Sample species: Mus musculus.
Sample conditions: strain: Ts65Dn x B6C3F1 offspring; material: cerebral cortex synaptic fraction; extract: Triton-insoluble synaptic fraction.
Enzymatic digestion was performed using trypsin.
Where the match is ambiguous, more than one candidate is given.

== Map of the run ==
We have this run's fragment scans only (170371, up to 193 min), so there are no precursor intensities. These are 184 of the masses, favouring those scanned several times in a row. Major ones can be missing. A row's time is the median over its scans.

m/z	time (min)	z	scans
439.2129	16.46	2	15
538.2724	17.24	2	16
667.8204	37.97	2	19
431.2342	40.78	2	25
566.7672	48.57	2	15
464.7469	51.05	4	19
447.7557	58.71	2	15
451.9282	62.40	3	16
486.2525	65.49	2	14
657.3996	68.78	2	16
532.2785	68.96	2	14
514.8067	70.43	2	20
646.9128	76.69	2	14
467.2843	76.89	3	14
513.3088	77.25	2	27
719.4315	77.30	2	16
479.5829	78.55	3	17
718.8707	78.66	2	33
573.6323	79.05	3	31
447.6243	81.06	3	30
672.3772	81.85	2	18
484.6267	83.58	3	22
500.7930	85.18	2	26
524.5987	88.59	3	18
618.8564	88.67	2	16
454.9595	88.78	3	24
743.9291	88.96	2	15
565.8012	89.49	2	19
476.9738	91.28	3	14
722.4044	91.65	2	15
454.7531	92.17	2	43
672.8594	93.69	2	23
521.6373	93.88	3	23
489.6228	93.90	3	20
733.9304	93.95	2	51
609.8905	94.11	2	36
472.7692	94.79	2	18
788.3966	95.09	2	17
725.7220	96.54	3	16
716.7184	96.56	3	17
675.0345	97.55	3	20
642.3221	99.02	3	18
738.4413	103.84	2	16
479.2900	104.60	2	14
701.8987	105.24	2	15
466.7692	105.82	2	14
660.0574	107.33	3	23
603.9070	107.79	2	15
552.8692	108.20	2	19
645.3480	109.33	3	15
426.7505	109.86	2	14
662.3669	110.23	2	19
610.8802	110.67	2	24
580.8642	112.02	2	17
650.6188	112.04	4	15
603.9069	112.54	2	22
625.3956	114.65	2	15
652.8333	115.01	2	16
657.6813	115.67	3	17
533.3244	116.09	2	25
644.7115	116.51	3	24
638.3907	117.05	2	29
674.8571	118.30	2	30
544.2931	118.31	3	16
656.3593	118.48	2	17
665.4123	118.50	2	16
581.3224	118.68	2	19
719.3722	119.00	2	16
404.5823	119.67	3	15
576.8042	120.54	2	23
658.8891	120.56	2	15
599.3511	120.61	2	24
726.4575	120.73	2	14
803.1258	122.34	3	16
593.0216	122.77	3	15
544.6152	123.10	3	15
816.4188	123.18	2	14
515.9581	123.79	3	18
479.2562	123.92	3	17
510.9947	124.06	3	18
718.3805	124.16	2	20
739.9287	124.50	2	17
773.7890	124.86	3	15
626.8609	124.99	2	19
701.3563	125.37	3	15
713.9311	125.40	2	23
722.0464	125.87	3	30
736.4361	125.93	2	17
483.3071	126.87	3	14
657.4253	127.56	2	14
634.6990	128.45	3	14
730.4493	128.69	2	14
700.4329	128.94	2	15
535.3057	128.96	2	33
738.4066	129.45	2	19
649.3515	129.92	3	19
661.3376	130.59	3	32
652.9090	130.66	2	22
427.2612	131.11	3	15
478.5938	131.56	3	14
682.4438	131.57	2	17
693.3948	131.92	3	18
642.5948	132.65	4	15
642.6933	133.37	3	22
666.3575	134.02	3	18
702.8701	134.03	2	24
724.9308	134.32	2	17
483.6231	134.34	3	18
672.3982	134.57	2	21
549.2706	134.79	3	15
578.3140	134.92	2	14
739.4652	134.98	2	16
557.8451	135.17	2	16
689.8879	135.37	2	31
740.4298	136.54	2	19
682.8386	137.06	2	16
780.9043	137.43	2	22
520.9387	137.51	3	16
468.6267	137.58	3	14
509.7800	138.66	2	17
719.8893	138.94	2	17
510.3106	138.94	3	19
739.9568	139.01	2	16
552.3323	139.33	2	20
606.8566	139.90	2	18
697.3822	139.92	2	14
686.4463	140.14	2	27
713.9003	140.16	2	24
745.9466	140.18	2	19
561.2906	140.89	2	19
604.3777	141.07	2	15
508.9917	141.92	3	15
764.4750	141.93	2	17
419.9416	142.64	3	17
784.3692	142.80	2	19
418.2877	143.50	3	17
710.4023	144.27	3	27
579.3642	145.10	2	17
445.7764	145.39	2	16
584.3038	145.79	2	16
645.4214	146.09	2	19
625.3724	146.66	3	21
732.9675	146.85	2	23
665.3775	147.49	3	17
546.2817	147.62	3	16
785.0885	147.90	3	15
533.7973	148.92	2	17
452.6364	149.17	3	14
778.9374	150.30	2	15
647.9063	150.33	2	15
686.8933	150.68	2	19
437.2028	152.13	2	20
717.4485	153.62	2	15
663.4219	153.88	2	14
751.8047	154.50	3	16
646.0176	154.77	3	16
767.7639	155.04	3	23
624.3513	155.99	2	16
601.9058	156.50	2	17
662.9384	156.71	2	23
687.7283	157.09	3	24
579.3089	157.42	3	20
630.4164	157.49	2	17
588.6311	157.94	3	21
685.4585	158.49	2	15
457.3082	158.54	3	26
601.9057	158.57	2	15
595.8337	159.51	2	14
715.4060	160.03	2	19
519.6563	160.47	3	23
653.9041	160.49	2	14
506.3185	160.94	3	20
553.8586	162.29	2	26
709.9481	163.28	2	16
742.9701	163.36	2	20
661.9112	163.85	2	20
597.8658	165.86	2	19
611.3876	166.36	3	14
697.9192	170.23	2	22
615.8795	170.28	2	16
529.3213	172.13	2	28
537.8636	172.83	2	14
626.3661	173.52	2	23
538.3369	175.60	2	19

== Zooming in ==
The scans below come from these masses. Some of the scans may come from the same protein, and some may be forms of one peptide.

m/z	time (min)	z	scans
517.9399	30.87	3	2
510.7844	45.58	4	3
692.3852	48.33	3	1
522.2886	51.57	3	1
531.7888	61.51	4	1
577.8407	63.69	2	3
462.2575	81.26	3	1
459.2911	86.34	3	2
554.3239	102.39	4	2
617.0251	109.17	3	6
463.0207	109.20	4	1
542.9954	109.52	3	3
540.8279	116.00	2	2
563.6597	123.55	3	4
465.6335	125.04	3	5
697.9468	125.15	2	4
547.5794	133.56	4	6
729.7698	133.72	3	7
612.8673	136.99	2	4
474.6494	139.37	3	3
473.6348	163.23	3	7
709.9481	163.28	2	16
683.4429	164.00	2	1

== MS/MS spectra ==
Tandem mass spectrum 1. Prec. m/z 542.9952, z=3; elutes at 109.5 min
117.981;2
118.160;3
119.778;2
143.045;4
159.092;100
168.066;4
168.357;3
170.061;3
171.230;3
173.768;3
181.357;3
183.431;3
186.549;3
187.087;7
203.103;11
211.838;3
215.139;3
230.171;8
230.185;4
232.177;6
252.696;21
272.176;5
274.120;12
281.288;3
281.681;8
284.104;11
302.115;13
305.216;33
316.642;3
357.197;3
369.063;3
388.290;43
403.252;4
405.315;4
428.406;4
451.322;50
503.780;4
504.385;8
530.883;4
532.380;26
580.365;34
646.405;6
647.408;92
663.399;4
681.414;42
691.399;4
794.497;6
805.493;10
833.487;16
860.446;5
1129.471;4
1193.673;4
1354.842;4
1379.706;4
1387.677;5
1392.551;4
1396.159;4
Fragment assignments: 159.092 (imm(W)); 215.139 (internal LT); 274.120 (internal DW-CO); 281.681 (y2-H2O 2+); 302.115 (internal DW); 305.216 (intact tag); 405.315 (a1); 451.322 (y1); 504.385 (a2); 532.380 (b2); 580.365 (y2); 647.408 (b3); 663.399 (y3-H2O); 681.414 (y3); 794.497 (y4); 805.493 (a4); 833.487 (b4)
Candidates:
1. K[+304.2071]VDWLTEK[+304.2071] (fairly confident, 90%)

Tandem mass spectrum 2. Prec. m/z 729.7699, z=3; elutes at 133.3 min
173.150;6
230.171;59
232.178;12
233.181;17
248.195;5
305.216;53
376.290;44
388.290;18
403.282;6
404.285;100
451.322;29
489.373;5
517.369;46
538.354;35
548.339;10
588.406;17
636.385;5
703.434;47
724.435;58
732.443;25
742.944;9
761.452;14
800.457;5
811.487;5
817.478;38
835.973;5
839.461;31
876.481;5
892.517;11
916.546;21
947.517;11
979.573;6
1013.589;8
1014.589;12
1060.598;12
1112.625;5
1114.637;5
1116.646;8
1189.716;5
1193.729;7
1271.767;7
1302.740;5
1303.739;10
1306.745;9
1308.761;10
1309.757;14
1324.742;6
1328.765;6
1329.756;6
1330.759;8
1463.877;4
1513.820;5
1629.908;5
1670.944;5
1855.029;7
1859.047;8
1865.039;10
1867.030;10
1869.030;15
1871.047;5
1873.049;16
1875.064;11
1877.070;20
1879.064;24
Fragment assignments: 305.216 (intact tag); 376.290 (a1); 404.285 (b1); 451.322 (y1); 489.373 (a2); 517.369 (b2); 538.354 (y2); 548.339 (internal K[+304.2071]D); 588.406 (b3); 636.385 (y5 2+); 703.434 (b4); 724.435 (y3); 732.443 (b8 2+); 742.944 (y7 2+); 761.452 (internal DNVK[+304.2071]); 800.457 (y8 2+); 817.478 (b5); 835.973 (y9 2+); 839.461 (y4); 892.517 (y10 2+); 916.546 (b6); 1271.767 (y5); 1463.877 (b8); 1670.944 (y9)
Candidates:
1. [+304.2071]-VIADNVK[+304.2071]DWSK[+304.2071] (confident, 99%)

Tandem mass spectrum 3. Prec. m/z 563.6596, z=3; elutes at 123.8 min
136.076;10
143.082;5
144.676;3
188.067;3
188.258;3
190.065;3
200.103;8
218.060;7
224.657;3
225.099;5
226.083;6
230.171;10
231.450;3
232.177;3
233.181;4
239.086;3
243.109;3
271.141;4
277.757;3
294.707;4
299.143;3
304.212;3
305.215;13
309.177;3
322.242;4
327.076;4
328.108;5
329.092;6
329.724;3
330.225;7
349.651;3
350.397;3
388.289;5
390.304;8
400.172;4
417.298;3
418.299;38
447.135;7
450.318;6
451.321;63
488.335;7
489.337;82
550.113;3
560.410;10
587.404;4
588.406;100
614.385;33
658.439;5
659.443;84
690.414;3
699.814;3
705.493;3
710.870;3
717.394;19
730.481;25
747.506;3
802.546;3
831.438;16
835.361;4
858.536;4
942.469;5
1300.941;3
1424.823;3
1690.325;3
Fragment assignments: 136.076 (imm(Y)); 143.082 (internal AA); 190.065 (internal NC-CO); 200.103 (internal AQ); 218.060 (internal NC); 243.109 (internal QN); 271.141 (internal AAQ); 305.215 (intact tag); 390.304 (a1); 418.299 (b1); 451.321 (y1); 489.337 (b2); 560.410 (a3); 588.406 (b3); 614.385 (y2); 659.443 (b4); 717.394 (y3); 730.481 (b5); 831.438 (y4); 858.536 (b6); 942.469 (y5-NH3)
Candidates:
1. [+304.2071]-IAVAAQNCYK[+304.2071] (confident, 99%)

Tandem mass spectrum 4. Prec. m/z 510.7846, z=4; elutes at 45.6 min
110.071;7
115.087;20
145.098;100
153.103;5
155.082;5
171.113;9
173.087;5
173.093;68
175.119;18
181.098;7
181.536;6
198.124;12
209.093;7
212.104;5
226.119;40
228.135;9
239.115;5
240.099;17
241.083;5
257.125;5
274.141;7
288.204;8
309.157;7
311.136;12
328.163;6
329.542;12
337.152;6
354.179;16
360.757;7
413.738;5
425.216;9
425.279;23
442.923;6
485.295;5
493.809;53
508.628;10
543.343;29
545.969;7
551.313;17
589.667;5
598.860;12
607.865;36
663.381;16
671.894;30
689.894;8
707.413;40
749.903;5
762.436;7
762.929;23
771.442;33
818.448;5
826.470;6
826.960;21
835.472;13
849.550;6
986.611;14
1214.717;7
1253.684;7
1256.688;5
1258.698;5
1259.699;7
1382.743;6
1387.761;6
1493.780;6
Fragment assignments: 110.071 (imm(H)); 145.098 (a2); 155.082 (b2-H2O); 173.093 (b2); 175.119 (y1); 198.124 (internal PQ-CO); 226.119 (internal PQ); 257.125 (internal QQ); 274.141 (b3); 288.204 (y2); 328.163 (internal QQA); 329.542 (y5 3+); 354.179 (internal PQQ); 360.757 (y3 2+); 425.216 (internal PQQA); 425.279 (y4 2+); 485.295 (y5-NH3 2+); 493.809 (y5 2+); 543.343 (y6 2+); 589.667 (y12 3+); 598.860 (y7-H2O 2+); 607.865 (y7 2+); 663.381 (y8-NH3 2+); 671.894 (y8 2+); 707.413 (y9 2+); 762.436 (y10-H2O 2+); 762.929 (y10-NH3 2+); 771.442 (y10 2+); 826.470 (y11-H2O 2+); 826.960 (y11-NH3 2+); 835.472 (y11 2+); 849.550 (y4); 986.611 (y5); 1214.717 (y7)
Candidates:
1. TATPQQAQEVHEK[+304.2071]LR (confident, 99%)

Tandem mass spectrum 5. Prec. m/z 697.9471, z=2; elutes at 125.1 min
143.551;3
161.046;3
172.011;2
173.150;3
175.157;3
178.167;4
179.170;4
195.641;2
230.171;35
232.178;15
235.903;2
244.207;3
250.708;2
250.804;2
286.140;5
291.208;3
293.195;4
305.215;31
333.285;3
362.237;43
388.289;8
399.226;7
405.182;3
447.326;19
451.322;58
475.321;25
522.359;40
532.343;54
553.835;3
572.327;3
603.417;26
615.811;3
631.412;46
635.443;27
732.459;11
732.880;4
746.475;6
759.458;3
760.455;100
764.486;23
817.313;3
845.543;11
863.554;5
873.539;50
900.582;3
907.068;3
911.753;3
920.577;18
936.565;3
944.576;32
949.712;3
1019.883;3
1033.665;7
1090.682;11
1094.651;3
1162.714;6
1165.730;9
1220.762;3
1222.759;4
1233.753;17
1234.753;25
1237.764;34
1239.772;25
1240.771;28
Fragment assignments: 286.140 (internal GVE); 305.215 (intact tag); 362.237 (b1); 399.226 (internal LGVE); 447.326 (a2); 451.322 (y1); 475.321 (b2); 522.359 (y2); 532.343 (b3); 603.417 (a4); 631.412 (b4); 635.443 (y3); 732.459 (a5); 746.475 (y4-H2O); 760.455 (b5); 764.486 (y4); 845.543 (y5-H2O); 863.554 (y5); 873.539 (b6); 920.577 (y6); 944.576 (b7); 1033.665 (y7)
Candidates:
1. [+304.2071]-GLGVEIAK[+304.2071] (confident, 99%)

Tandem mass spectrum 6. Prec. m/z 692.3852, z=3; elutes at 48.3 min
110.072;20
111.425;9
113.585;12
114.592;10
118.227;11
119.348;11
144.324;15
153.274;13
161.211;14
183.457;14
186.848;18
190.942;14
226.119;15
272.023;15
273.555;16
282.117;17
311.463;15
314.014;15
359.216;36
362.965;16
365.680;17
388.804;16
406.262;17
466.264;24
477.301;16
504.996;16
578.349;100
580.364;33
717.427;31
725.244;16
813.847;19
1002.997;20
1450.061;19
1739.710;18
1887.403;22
Fragment assignments: 110.072 (imm(H)); 359.216 (y3 2+); 406.262 (b1); 477.301 (b2); 578.349 (b3); 580.364 (y2); 717.427 (y3)
Candidates:
1. [+304.2071]-TATPQQAQEVHEK[+304.2071] (fairly confident, 90%)

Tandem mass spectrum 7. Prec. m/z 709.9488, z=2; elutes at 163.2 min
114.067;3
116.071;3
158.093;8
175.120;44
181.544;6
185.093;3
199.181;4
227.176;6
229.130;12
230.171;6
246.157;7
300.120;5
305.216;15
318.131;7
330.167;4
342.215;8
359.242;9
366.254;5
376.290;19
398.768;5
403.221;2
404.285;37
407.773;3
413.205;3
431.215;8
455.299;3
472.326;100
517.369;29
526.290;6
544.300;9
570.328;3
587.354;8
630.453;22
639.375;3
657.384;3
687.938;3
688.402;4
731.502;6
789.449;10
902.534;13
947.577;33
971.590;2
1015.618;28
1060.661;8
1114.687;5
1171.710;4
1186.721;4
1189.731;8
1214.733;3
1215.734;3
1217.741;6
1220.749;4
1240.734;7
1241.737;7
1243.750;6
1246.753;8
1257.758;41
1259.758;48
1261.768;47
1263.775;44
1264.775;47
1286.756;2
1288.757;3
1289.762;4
Fragment assignments: 158.093 (y1-NH3); 175.120 (y1); 199.181 (internal LI-CO); 227.176 (internal LI); 229.130 (y2-NH3); 246.157 (y2); 300.120 (internal TTD-H2O); 305.216 (intact tag); 318.131 (internal TTD); 330.167 (internal TDL); 342.215 (y3-NH3); 359.242 (y3); 376.290 (a1); 404.285 (b1); 431.215 (internal ITTD); 455.299 (y4-NH3); 472.326 (y4); 517.369 (b2); 570.328 (y5-NH3); 587.354 (y5); 630.453 (b3); 688.402 (y6); 731.502 (b4); 789.449 (y7); 902.534 (y8); 947.577 (b6); 1015.618 (y9); 1060.661 (b7)
Candidates:
1. [+304.2071]-VLITTDLLAR (confident, 99%)

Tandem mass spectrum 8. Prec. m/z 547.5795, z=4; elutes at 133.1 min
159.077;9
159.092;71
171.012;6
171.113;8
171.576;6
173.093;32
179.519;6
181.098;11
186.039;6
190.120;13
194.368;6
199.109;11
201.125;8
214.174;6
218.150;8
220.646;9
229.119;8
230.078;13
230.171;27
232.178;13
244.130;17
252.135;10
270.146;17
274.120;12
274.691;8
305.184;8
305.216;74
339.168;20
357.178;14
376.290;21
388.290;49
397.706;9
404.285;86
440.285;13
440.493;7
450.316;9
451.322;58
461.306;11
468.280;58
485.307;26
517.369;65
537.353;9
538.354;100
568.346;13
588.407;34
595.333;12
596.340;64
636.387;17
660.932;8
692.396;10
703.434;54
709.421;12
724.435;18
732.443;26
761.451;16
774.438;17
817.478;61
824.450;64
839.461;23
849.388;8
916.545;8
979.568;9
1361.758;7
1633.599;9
The same neutral mass as scan 2, in a different charge state and at about the same time. Shared peaks include that scan's b5, b6, b8 2+, y1, y2, y3, y4 and y5 2+.
Fragment assignments: 159.092 (imm(W)); 230.078 (internal DN); 274.120 (internal WS); 305.216 (intact tag); 376.290 (a1); 404.285 (b1); 451.322 (y1); 517.369 (b2); 538.354 (y2); 588.407 (b3); 636.387 (y5 2+); 703.434 (b4); 724.435 (y3); 732.443 (b8 2+); 761.451 (internal DNVK[+304.2071]); 817.478 (b5); 839.461 (y4); 916.545 (b6)
Candidates:
1. [+304.2071]-VIADNVK[+304.2071]DWSK[+304.2071] (confident, 99%)

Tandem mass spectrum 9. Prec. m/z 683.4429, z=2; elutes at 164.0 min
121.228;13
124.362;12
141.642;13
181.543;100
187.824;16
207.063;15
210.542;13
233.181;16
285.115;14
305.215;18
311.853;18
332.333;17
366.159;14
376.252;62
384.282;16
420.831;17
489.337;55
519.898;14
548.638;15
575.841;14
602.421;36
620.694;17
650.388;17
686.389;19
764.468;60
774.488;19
Fragment assignments: none made
Candidates: not identified

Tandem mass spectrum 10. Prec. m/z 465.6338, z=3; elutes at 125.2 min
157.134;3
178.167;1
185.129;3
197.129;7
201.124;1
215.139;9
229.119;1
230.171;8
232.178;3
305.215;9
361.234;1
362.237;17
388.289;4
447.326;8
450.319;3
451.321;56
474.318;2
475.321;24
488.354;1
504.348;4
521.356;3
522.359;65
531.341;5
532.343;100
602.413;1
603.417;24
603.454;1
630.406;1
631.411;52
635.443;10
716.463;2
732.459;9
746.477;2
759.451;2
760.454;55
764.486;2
The same neutral mass as scan 5, at another charge and at about the same time. Shared peaks include scan 5's b2, b3, b4, b5, y1, y2, y3 and y4.
Fragment assignments: 157.134 (internal IA-CO); 185.129 (internal IA); 201.124 (internal VE-CO); 229.119 (internal VE); 305.215 (intact tag); 362.237 (b1); 447.326 (a2); 451.321 (y1); 475.321 (b2); 504.348 (a3); 522.359 (y2); 532.343 (b3); 603.417 (a4); 631.411 (b4); 635.443 (y3); 732.459 (a5); 746.477 (y4-H2O); 760.454 (b5); 764.486 (y4)
Candidates:
1. [+304.2071]-GLGVEIAK[+304.2071] (confident, 99%)

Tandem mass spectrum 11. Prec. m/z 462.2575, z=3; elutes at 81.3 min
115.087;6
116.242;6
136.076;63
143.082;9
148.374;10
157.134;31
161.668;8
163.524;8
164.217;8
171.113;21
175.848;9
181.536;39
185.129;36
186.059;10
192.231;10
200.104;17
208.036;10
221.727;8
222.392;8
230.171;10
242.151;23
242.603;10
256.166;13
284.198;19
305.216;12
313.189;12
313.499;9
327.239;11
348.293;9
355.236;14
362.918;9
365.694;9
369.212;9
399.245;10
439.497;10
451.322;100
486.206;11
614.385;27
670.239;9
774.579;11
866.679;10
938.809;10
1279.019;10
Relative to scan 3, the neutral mass is about 304.21 Da lighter. Shared peaks include that scan's y1 and y2. Shifted by that mass: that scan's b2 to 185.129, b3 to 284.198, b4 to 355.236.
Fragment assignments: 115.087 (internal AA-CO); 136.076 (imm(Y)); 143.082 (internal AA); 157.134 (a2); 171.113 (internal AV); 185.129 (b2); 200.104 (internal AQ); 242.151 (internal AVA); 284.198 (b3); 305.216 (intact tag); 313.189 (internal AVAA); 327.239 (a4); 355.236 (b4); 451.322 (y1); 614.385 (y2)
Candidates:
1. IAVAAQNCYK[+304.2071] (confident, 99%)

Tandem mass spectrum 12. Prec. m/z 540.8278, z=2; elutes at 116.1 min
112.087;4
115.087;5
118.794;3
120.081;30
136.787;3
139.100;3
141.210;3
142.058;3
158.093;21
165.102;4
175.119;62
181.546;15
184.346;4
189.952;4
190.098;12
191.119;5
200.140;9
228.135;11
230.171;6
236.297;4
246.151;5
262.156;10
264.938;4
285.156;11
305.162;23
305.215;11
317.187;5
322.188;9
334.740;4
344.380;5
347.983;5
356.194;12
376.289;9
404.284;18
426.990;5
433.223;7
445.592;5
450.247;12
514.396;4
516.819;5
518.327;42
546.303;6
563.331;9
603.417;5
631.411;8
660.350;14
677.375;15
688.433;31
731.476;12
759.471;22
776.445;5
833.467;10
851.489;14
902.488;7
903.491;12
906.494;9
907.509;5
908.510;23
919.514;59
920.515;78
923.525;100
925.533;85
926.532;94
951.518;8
Fragment assignments: 112.087 (imm(R-NH3)); 120.081 (imm(F)); 158.093 (y1-NH3); 175.119 (y1); 285.156 (internal NLG); 305.162 (y2-NH3); 305.215 (intact tag); 322.188 (y2); 356.194 (internal NLGA); 376.289 (a1); 404.284 (b1); 433.223 (y4-NH3); 450.247 (y4); 518.327 (b2); 546.303 (y5-NH3); 563.331 (y5); 603.417 (a3); 631.411 (b3); 660.350 (y6-NH3); 677.375 (y6); 688.433 (b4); 731.476 (a5); 759.471 (b5)
Candidates:
1. [+304.2071]-VNLGAFR (confident, 99%)

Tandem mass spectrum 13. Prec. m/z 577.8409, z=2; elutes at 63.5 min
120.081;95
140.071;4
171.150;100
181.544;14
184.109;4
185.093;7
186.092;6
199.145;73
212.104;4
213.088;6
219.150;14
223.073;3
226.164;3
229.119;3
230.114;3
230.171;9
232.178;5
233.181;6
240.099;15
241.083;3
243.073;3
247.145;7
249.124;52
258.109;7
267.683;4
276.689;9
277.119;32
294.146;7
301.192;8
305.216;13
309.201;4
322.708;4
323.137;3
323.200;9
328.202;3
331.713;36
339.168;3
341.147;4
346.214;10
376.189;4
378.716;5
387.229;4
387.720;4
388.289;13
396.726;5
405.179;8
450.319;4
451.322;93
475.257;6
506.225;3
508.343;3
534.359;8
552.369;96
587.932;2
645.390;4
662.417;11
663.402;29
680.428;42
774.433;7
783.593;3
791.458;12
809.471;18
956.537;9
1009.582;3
Fragment assignments: 120.081 (imm(F)); 171.150 (a2); 199.145 (b2); 212.104 (internal QT-H2O); 219.150 (internal VF-CO); 230.114 (internal QT); 240.099 (internal EQ-H2O); 247.145 (internal VF); 249.124 (internal FE-CO); 258.109 (internal EQ); 277.119 (internal FE); 305.216 (intact tag); 328.202 (b3-H2O); 346.214 (b3); 376.189 (internal VFE); 396.726 (y4-NH3 2+); 405.179 (internal FEQ); 451.322 (y1); 475.257 (b4); 506.225 (internal FEQT); 534.359 (y2-H2O); 552.369 (y2); 662.417 (y3-H2O); 663.402 (y3-NH3); 680.428 (y3); 791.458 (y4-H2O); 809.471 (y4); 956.537 (y5)
Candidates:
1. VVFEQTK[+304.2071] (confident, 98%)

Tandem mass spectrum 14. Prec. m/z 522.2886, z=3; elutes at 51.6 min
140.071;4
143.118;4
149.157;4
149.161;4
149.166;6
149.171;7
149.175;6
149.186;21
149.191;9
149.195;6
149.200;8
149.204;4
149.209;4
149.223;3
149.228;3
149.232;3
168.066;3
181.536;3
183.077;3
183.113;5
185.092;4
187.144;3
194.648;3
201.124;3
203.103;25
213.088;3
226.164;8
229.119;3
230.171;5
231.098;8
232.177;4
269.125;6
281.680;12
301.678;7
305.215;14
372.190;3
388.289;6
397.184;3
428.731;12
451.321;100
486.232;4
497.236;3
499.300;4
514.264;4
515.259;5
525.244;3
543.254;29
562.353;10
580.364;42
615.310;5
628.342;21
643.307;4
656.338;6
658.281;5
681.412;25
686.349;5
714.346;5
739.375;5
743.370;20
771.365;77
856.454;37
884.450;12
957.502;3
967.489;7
Fragment assignments: 201.124 (a2); 203.103 (internal TE-CO); 213.088 (internal TE-H2O); 226.164 (y1 2+); 229.119 (b2); 231.098 (internal TE); 281.680 (y2-H2O 2+); 305.215 (intact tag); 451.321 (y1); 486.232 (internal EREA); 497.236 (b4-NH3); 514.264 (b4); 562.353 (y2-H2O); 580.364 (y2); 615.310 (a5); 643.307 (b5); 681.412 (y3); 686.349 (a6); 714.346 (b6); 743.370 (a7); 771.365 (b7); 856.454 (a8); 884.450 (b8); 967.489 (b9-H2O)
Candidates:
1. LDEREAGITEK[+304.2071] (confident, 99%)

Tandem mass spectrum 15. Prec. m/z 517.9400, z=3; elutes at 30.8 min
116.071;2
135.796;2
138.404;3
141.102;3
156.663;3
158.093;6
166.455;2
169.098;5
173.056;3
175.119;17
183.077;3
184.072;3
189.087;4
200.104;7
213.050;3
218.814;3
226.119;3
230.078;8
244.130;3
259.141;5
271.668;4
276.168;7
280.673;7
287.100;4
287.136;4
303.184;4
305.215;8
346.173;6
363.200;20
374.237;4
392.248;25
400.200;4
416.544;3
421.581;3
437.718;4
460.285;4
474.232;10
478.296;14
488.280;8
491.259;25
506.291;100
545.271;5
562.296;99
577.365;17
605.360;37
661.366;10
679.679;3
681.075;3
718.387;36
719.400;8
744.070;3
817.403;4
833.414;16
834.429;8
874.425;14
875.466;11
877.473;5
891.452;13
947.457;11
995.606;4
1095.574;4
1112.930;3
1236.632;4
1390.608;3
Fragment assignments: 158.093 (y1-NH3); 173.056 (internal DG); 175.119 (y1); 189.087 (internal ST); 200.104 (internal AQ); 230.078 (internal ND); 259.141 (y2-NH3); 276.168 (y2); 287.100 (internal NDG); 287.136 (internal AQS); 305.215 (intact tag); 346.173 (y3-NH3); 363.200 (y3); 392.248 (b1); 474.232 (y9 2+); 478.296 (a2); 488.280 (b2-H2O); 491.259 (y4); 506.291 (b2); 545.271 (y5-NH3); 562.296 (y5); 577.365 (a3); 605.360 (b3); 661.366 (y6); 718.387 (y7); 719.400 (b4); 817.403 (b5-NH3); 833.414 (y8); 834.429 (b5); 874.425 (b6-NH3); 891.452 (b6); 947.457 (y9)
Candidates:
1. [+304.2071]-SNVNDGVAQSTR (confident, 99%)

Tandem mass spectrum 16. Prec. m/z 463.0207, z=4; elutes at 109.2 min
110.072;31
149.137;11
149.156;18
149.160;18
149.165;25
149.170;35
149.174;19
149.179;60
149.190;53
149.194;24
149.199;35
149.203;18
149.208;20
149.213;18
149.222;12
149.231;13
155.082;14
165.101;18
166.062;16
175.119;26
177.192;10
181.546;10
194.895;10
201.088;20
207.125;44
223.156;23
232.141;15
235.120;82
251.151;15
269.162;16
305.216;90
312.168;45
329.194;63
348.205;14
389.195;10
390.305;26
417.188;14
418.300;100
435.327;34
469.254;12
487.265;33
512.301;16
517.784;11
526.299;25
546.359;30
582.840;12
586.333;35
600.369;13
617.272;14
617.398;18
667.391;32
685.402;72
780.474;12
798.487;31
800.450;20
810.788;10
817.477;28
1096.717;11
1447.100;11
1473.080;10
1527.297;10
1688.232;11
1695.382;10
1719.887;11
Fragment assignments: 110.072 (imm(H)); 155.082 (internal PG); 165.101 (y3 2+); 175.119 (y1); 201.088 (internal AE); 207.125 (internal PH-CO); 223.156 (internal HI-CO); 232.141 (y2); 235.120 (internal PH); 251.151 (internal HI); 305.216 (intact tag); 312.168 (y3-NH3); 329.194 (y3); 348.205 (internal PHI); 390.305 (a1); 418.300 (b1); 469.254 (y5-H2O); 487.265 (y5); 517.784 (b7-NH3 2+); 526.299 (b7 2+); 546.359 (b2); 582.840 (b8 2+); 586.333 (y6); 600.369 (b3-NH3); 617.398 (b3); 667.391 (y7-H2O); 685.402 (y7); 780.474 (y8-H2O); 798.487 (y8); 800.450 (b5-NH3); 817.477 (b5)
Candidates:
1. [+304.2071]-LQAEAPHIVVGTPGR (confident, 99%)

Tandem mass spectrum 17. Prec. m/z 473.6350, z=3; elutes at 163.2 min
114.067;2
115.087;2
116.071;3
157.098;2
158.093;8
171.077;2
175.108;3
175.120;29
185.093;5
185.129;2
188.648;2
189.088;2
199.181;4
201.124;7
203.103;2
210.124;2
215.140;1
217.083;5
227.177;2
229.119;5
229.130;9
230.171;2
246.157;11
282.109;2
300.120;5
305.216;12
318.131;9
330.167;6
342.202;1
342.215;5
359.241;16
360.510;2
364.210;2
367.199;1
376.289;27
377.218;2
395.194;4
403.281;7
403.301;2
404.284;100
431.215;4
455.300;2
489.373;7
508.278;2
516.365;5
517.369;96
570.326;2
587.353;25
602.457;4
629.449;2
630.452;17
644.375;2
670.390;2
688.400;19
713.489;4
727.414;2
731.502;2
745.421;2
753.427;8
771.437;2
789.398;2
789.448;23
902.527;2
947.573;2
Same neutral mass as scan 7, in a different charge state and at about the same time. Shared peaks include scan 7's b6, y1, y2, y3, y5, y6, y7 and y8.
Fragment assignments: 158.093 (y1-NH3); 175.108 (internal TT-CO); 175.120 (y1); 185.093 (internal TT-H2O); 185.129 (internal LA); 189.088 (internal TD-CO); 199.181 (internal LI-CO); 201.124 (internal DL-CO); 203.103 (internal TT); 215.140 (internal IT); 217.083 (internal TD); 227.177 (internal LI); 229.119 (internal DL); 229.130 (y2-NH3); 246.157 (y2); 300.120 (internal TTD-H2O); 305.216 (intact tag); 318.131 (internal TTD); 330.167 (internal TDL); 342.202 (internal DLL); 342.215 (y3-NH3); 359.241 (y3); 376.289 (a1); 404.284 (b1); 431.215 (internal ITTD); 455.300 (y4-NH3); 489.373 (a2); 517.369 (b2); 570.326 (y5-NH3); 587.353 (y5); 602.457 (a3); 630.452 (b3); 670.390 (y6-H2O); 688.400 (y6); 713.489 (b4-H2O); 731.502 (b4); 771.437 (y7-H2O); 789.448 (y7); 902.527 (y8); 947.573 (b6)
Candidates:
1. [+304.2071]-VLITTDLLAR (confident, 99%)

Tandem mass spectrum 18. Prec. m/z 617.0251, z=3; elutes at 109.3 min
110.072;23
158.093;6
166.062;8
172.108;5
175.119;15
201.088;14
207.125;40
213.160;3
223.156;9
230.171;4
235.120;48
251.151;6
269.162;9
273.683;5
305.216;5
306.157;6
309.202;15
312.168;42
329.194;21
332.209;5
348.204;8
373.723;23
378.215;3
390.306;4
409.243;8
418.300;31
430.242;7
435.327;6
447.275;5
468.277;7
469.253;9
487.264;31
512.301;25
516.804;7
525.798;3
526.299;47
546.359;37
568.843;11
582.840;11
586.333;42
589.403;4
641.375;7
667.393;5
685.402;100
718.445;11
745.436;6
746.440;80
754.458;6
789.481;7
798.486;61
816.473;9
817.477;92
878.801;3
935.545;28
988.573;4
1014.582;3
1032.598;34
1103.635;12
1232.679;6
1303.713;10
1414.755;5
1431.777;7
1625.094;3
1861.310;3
Same neutral mass as scan 16, at another charge and at about the same time. Shared peaks include scan 16's b7 2+, b8 2+, y1, y3, y5, y6, y7 and y8.
Fragment assignments: 110.072 (imm(H)); 158.093 (y1-NH3); 175.119 (y1); 201.088 (internal AE); 207.125 (internal PH-CO); 213.160 (internal IV); 223.156 (internal HI-CO); 235.120 (internal PH); 251.151 (internal HI); 305.216 (intact tag); 306.157 (internal APH); 312.168 (y3-NH3); 329.194 (y3); 348.204 (internal PHI); 390.306 (a1); 418.300 (b1); 430.242 (y4); 447.275 (internal PHIV); 468.277 (y9 2+); 469.253 (y5-H2O); 487.264 (y5); 516.804 (y10 2+); 526.299 (b7 2+); 546.359 (b2); 582.840 (b8 2+); 586.333 (y6); 589.403 (a3); 667.393 (y7-H2O); 685.402 (y7); 718.445 (a4); 746.440 (b4); 789.481 (a5); 798.486 (y8); 817.477 (b5); 935.545 (y9); 1014.582 (y10-H2O); 1032.598 (y10); 1103.635 (y11); 1232.679 (y12); 1303.713 (y13); 1414.755 (y14-NH3); 1431.777 (y14)
Candidates:
1. [+304.2071]-LQAEAPHIVVGTPGR (confident, 99%)

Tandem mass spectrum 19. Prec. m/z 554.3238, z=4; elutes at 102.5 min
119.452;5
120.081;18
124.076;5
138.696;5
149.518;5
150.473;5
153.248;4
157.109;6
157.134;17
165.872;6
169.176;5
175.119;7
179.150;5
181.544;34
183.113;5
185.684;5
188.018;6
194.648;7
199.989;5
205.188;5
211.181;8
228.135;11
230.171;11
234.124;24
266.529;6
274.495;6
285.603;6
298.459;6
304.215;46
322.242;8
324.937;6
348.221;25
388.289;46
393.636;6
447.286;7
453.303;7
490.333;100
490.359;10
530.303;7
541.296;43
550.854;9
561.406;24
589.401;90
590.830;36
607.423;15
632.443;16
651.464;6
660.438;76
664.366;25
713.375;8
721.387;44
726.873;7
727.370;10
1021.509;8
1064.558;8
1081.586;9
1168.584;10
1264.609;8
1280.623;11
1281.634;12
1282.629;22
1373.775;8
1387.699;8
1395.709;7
Fragment assignments: 120.081 (imm(F)); 157.109 (y1-H2O); 175.119 (y1); 228.135 (internal IN); 304.215 (y2 2+); 490.333 (b2); 541.296 (y6 2+); 561.406 (a3); 589.401 (b3); 590.830 (y7 2+); 607.423 (y2); 632.443 (a4); 660.438 (b4); 664.366 (y8 2+); 721.387 (y9 2+); 1064.558 (y6-NH3); 1081.586 (y6)
Candidates:
1. K[+304.2071]GVAINFVTEEDK[+304.2071]R (confident, 98%)

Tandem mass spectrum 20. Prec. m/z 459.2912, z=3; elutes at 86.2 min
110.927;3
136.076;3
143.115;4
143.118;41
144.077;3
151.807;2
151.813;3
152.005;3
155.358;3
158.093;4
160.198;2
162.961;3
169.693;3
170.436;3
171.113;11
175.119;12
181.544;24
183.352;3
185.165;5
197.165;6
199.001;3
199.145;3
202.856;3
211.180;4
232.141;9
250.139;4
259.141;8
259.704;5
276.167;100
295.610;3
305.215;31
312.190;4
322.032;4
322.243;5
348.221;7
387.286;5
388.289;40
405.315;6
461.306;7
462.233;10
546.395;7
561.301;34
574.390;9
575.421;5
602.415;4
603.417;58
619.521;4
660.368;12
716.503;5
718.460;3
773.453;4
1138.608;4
Fragment assignments: 143.118 (a2); 158.093 (y1-NH3); 171.113 (b2); 175.119 (y1); 199.145 (internal VV); 259.141 (y2-NH3); 276.167 (y2); 305.215 (intact tag); 462.233 (y4); 546.395 (internal IK[+304.2071]); 561.301 (y5); 575.421 (a3); 603.417 (b3); 660.368 (y6); 716.503 (b4); 773.453 (y7)
Candidates:
1. GIK[+304.2071]LVVADTR (confident, 99%)

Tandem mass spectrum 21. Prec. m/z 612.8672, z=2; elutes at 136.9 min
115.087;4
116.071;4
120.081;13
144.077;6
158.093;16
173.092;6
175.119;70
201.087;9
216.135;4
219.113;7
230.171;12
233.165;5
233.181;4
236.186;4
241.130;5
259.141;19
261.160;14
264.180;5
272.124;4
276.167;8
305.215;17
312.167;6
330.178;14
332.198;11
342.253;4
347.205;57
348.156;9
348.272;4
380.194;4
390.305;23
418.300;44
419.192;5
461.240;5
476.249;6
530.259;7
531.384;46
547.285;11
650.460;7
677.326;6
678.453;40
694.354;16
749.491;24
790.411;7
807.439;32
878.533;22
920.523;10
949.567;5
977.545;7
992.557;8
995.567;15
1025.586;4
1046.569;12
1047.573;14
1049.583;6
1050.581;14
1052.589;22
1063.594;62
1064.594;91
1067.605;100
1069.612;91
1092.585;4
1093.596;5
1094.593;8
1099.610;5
Fragment assignments: 120.081 (imm(F)); 158.093 (y1-NH3); 173.092 (internal AT); 175.119 (y1); 201.087 (internal AE); 219.113 (internal FA); 233.165 (internal LF-CO); 259.141 (y2-NH3); 261.160 (internal LF); 272.124 (internal AEA); 276.167 (y2); 305.215 (intact tag); 330.178 (y3-NH3); 332.198 (internal LFA); 347.205 (y3); 348.156 (internal FAE); 390.305 (a1); 418.300 (b1); 419.192 (internal FAEA); 461.240 (internal LFAE); 476.249 (y4); 530.259 (y5-NH3); 531.384 (b2); 547.285 (y5); 650.460 (a3); 677.326 (y6-NH3); 678.453 (b3); 694.354 (y6); 749.491 (b4); 790.411 (y7-NH3); 807.439 (y7); 878.533 (b5); 949.567 (b6)
Candidates:
1. [+304.2071]-ILFAEATR (confident, 99%)

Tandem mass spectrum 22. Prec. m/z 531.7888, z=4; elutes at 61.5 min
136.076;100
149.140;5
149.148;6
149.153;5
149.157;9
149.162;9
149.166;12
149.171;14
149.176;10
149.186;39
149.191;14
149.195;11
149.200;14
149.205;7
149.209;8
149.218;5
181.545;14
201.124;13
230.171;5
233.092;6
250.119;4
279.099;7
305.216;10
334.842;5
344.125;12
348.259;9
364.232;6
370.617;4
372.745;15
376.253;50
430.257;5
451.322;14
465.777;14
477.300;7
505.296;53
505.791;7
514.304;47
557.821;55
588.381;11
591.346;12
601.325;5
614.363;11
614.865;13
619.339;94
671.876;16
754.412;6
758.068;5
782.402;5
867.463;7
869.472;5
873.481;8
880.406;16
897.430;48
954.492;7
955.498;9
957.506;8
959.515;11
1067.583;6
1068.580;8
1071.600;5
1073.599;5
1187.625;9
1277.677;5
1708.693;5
Fragment assignments: 136.076 (imm(Y)); 201.124 (internal IS); 279.099 (internal YD); 305.216 (intact tag); 348.259 (a1); 364.232 (y3-NH3 2+); 372.745 (y3 2+); 376.253 (b1); 430.257 (y4 2+); 451.322 (y1); 465.777 (y5 2+); 477.300 (a2); 505.296 (b2); 505.791 (y6-NH3 2+); 514.304 (y6 2+); 557.821 (y7 2+); 588.381 (y2); 591.346 (a3); 601.325 (b3-H2O); 614.363 (y8 2+); 614.865 (y8 2+ isotope); 619.339 (b3); 671.876 (y9 2+); 754.412 (a4); 782.402 (b4); 880.406 (b5-NH3); 897.430 (b5)
Candidates:
1. [+304.2071]-AENYDISPADRHK[+304.2071] (confident, 99%)

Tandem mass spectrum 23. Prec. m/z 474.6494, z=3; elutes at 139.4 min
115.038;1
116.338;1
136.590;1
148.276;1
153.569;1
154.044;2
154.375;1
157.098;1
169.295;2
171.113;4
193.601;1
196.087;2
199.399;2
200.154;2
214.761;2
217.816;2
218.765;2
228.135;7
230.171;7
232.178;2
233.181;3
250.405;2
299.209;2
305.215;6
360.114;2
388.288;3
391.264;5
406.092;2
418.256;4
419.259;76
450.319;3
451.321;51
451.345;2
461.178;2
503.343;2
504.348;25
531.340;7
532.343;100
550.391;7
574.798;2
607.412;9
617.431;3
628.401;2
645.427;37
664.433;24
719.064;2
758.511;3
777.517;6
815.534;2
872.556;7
Fragment assignments: 157.098 (internal GV); 171.113 (internal LG); 228.135 (internal LGG); 305.215 (intact tag); 391.264 (a1); 419.259 (b1); 451.321 (y1); 504.348 (a2); 532.343 (b2); 550.391 (y2); 607.412 (y3); 617.431 (a3); 628.401 (b3-NH3); 645.427 (b3); 664.433 (y4); 758.511 (b4); 777.517 (y5); 815.534 (b5); 872.556 (b6)
Candidates:
1. [+304.2071]-NIILGGVK[+304.2071] (confident, 99%)

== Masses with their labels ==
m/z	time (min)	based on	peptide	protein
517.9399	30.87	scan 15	[+304.2071]-SNVNDGVAQSTR	Tpi1
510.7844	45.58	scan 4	TATPQQAQEVHEK[+304.2071]LR	Tpi1
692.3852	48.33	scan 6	[+304.2071]-TATPQQAQEVHEK[+304.2071]	Tpi1
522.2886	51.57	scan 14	LDEREAGITEK[+304.2071]	Tpi1
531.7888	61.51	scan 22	[+304.2071]-AENYDISPADRHK[+304.2071]	Uba1
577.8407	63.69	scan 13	VVFEQTK[+304.2071]	Tpi1
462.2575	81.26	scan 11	IAVAAQNCYK[+304.2071]	Tpi1
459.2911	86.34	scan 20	GIK[+304.2071]LVVADTR	Uba1 (or a close relative)
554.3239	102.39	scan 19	K[+304.2071]GVAINFVTEEDK[+304.2071]R	Eif4a2
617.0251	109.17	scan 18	[+304.2071]-LQAEAPHIVVGTPGR	Eif4a2
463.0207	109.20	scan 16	[+304.2071]-LQAEAPHIVVGTPGR	Eif4a2
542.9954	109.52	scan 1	K[+304.2071]VDWLTEK[+304.2071]	Eif4a2 (or a close relative)
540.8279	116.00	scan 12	[+304.2071]-VNLGAFR	Cops5
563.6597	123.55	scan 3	[+304.2071]-IAVAAQNCYK[+304.2071]	Tpi1
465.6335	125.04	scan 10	[+304.2071]-GLGVEIAK[+304.2071]	Uba1 (or a close relative)
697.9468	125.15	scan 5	[+304.2071]-GLGVEIAK[+304.2071]	Uba1 (or a close relative)
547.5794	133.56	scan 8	[+304.2071]-VIADNVK[+304.2071]DWSK[+304.2071]	Tpi1
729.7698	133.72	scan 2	[+304.2071]-VIADNVK[+304.2071]DWSK[+304.2071]	Tpi1
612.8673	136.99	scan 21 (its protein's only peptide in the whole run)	[+304.2071]-ILFAEATR	Psmd8 (rests on one peptide)
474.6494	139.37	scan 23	[+304.2071]-NIILGGVK[+304.2071]	Uba1 (or a close relative)
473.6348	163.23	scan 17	[+304.2071]-VLITTDLLAR	Eif4a2 (or a close relative)
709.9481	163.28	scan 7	[+304.2071]-VLITTDLLAR	Eif4a2 (or a close relative)
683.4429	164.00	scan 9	unassigned	-

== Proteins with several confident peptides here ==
- Scans 1, 7, 16, 17, 18 and 19: 4 peptides of Eukaryotic initiation factor 4A-II (Eif4a2, P10630). These scans cover residues 148-162, 285-292, 326-335 and 370-383 of its 407 residues. 2 of the peptides could also come from a close relative.
- Scans 2, 3, 4, 6, 8, 11, 13, 14 and 15: 7 peptides of Triosephosphate isomerase (Tpi1, P17751). These scans cover residues 60-69, 132-160, 176-190 and 195-206 of its 249 residues.
- Scans 5, 10, 20, 22 and 23: 4 peptides of Ubiquitin-like modifier-activating enzyme 1 (Uba1, Q02053). These scans cover residues 82-97, 183-192 and 870-882 of its 1058 residues. 3 of the peptides could also come from a close relative.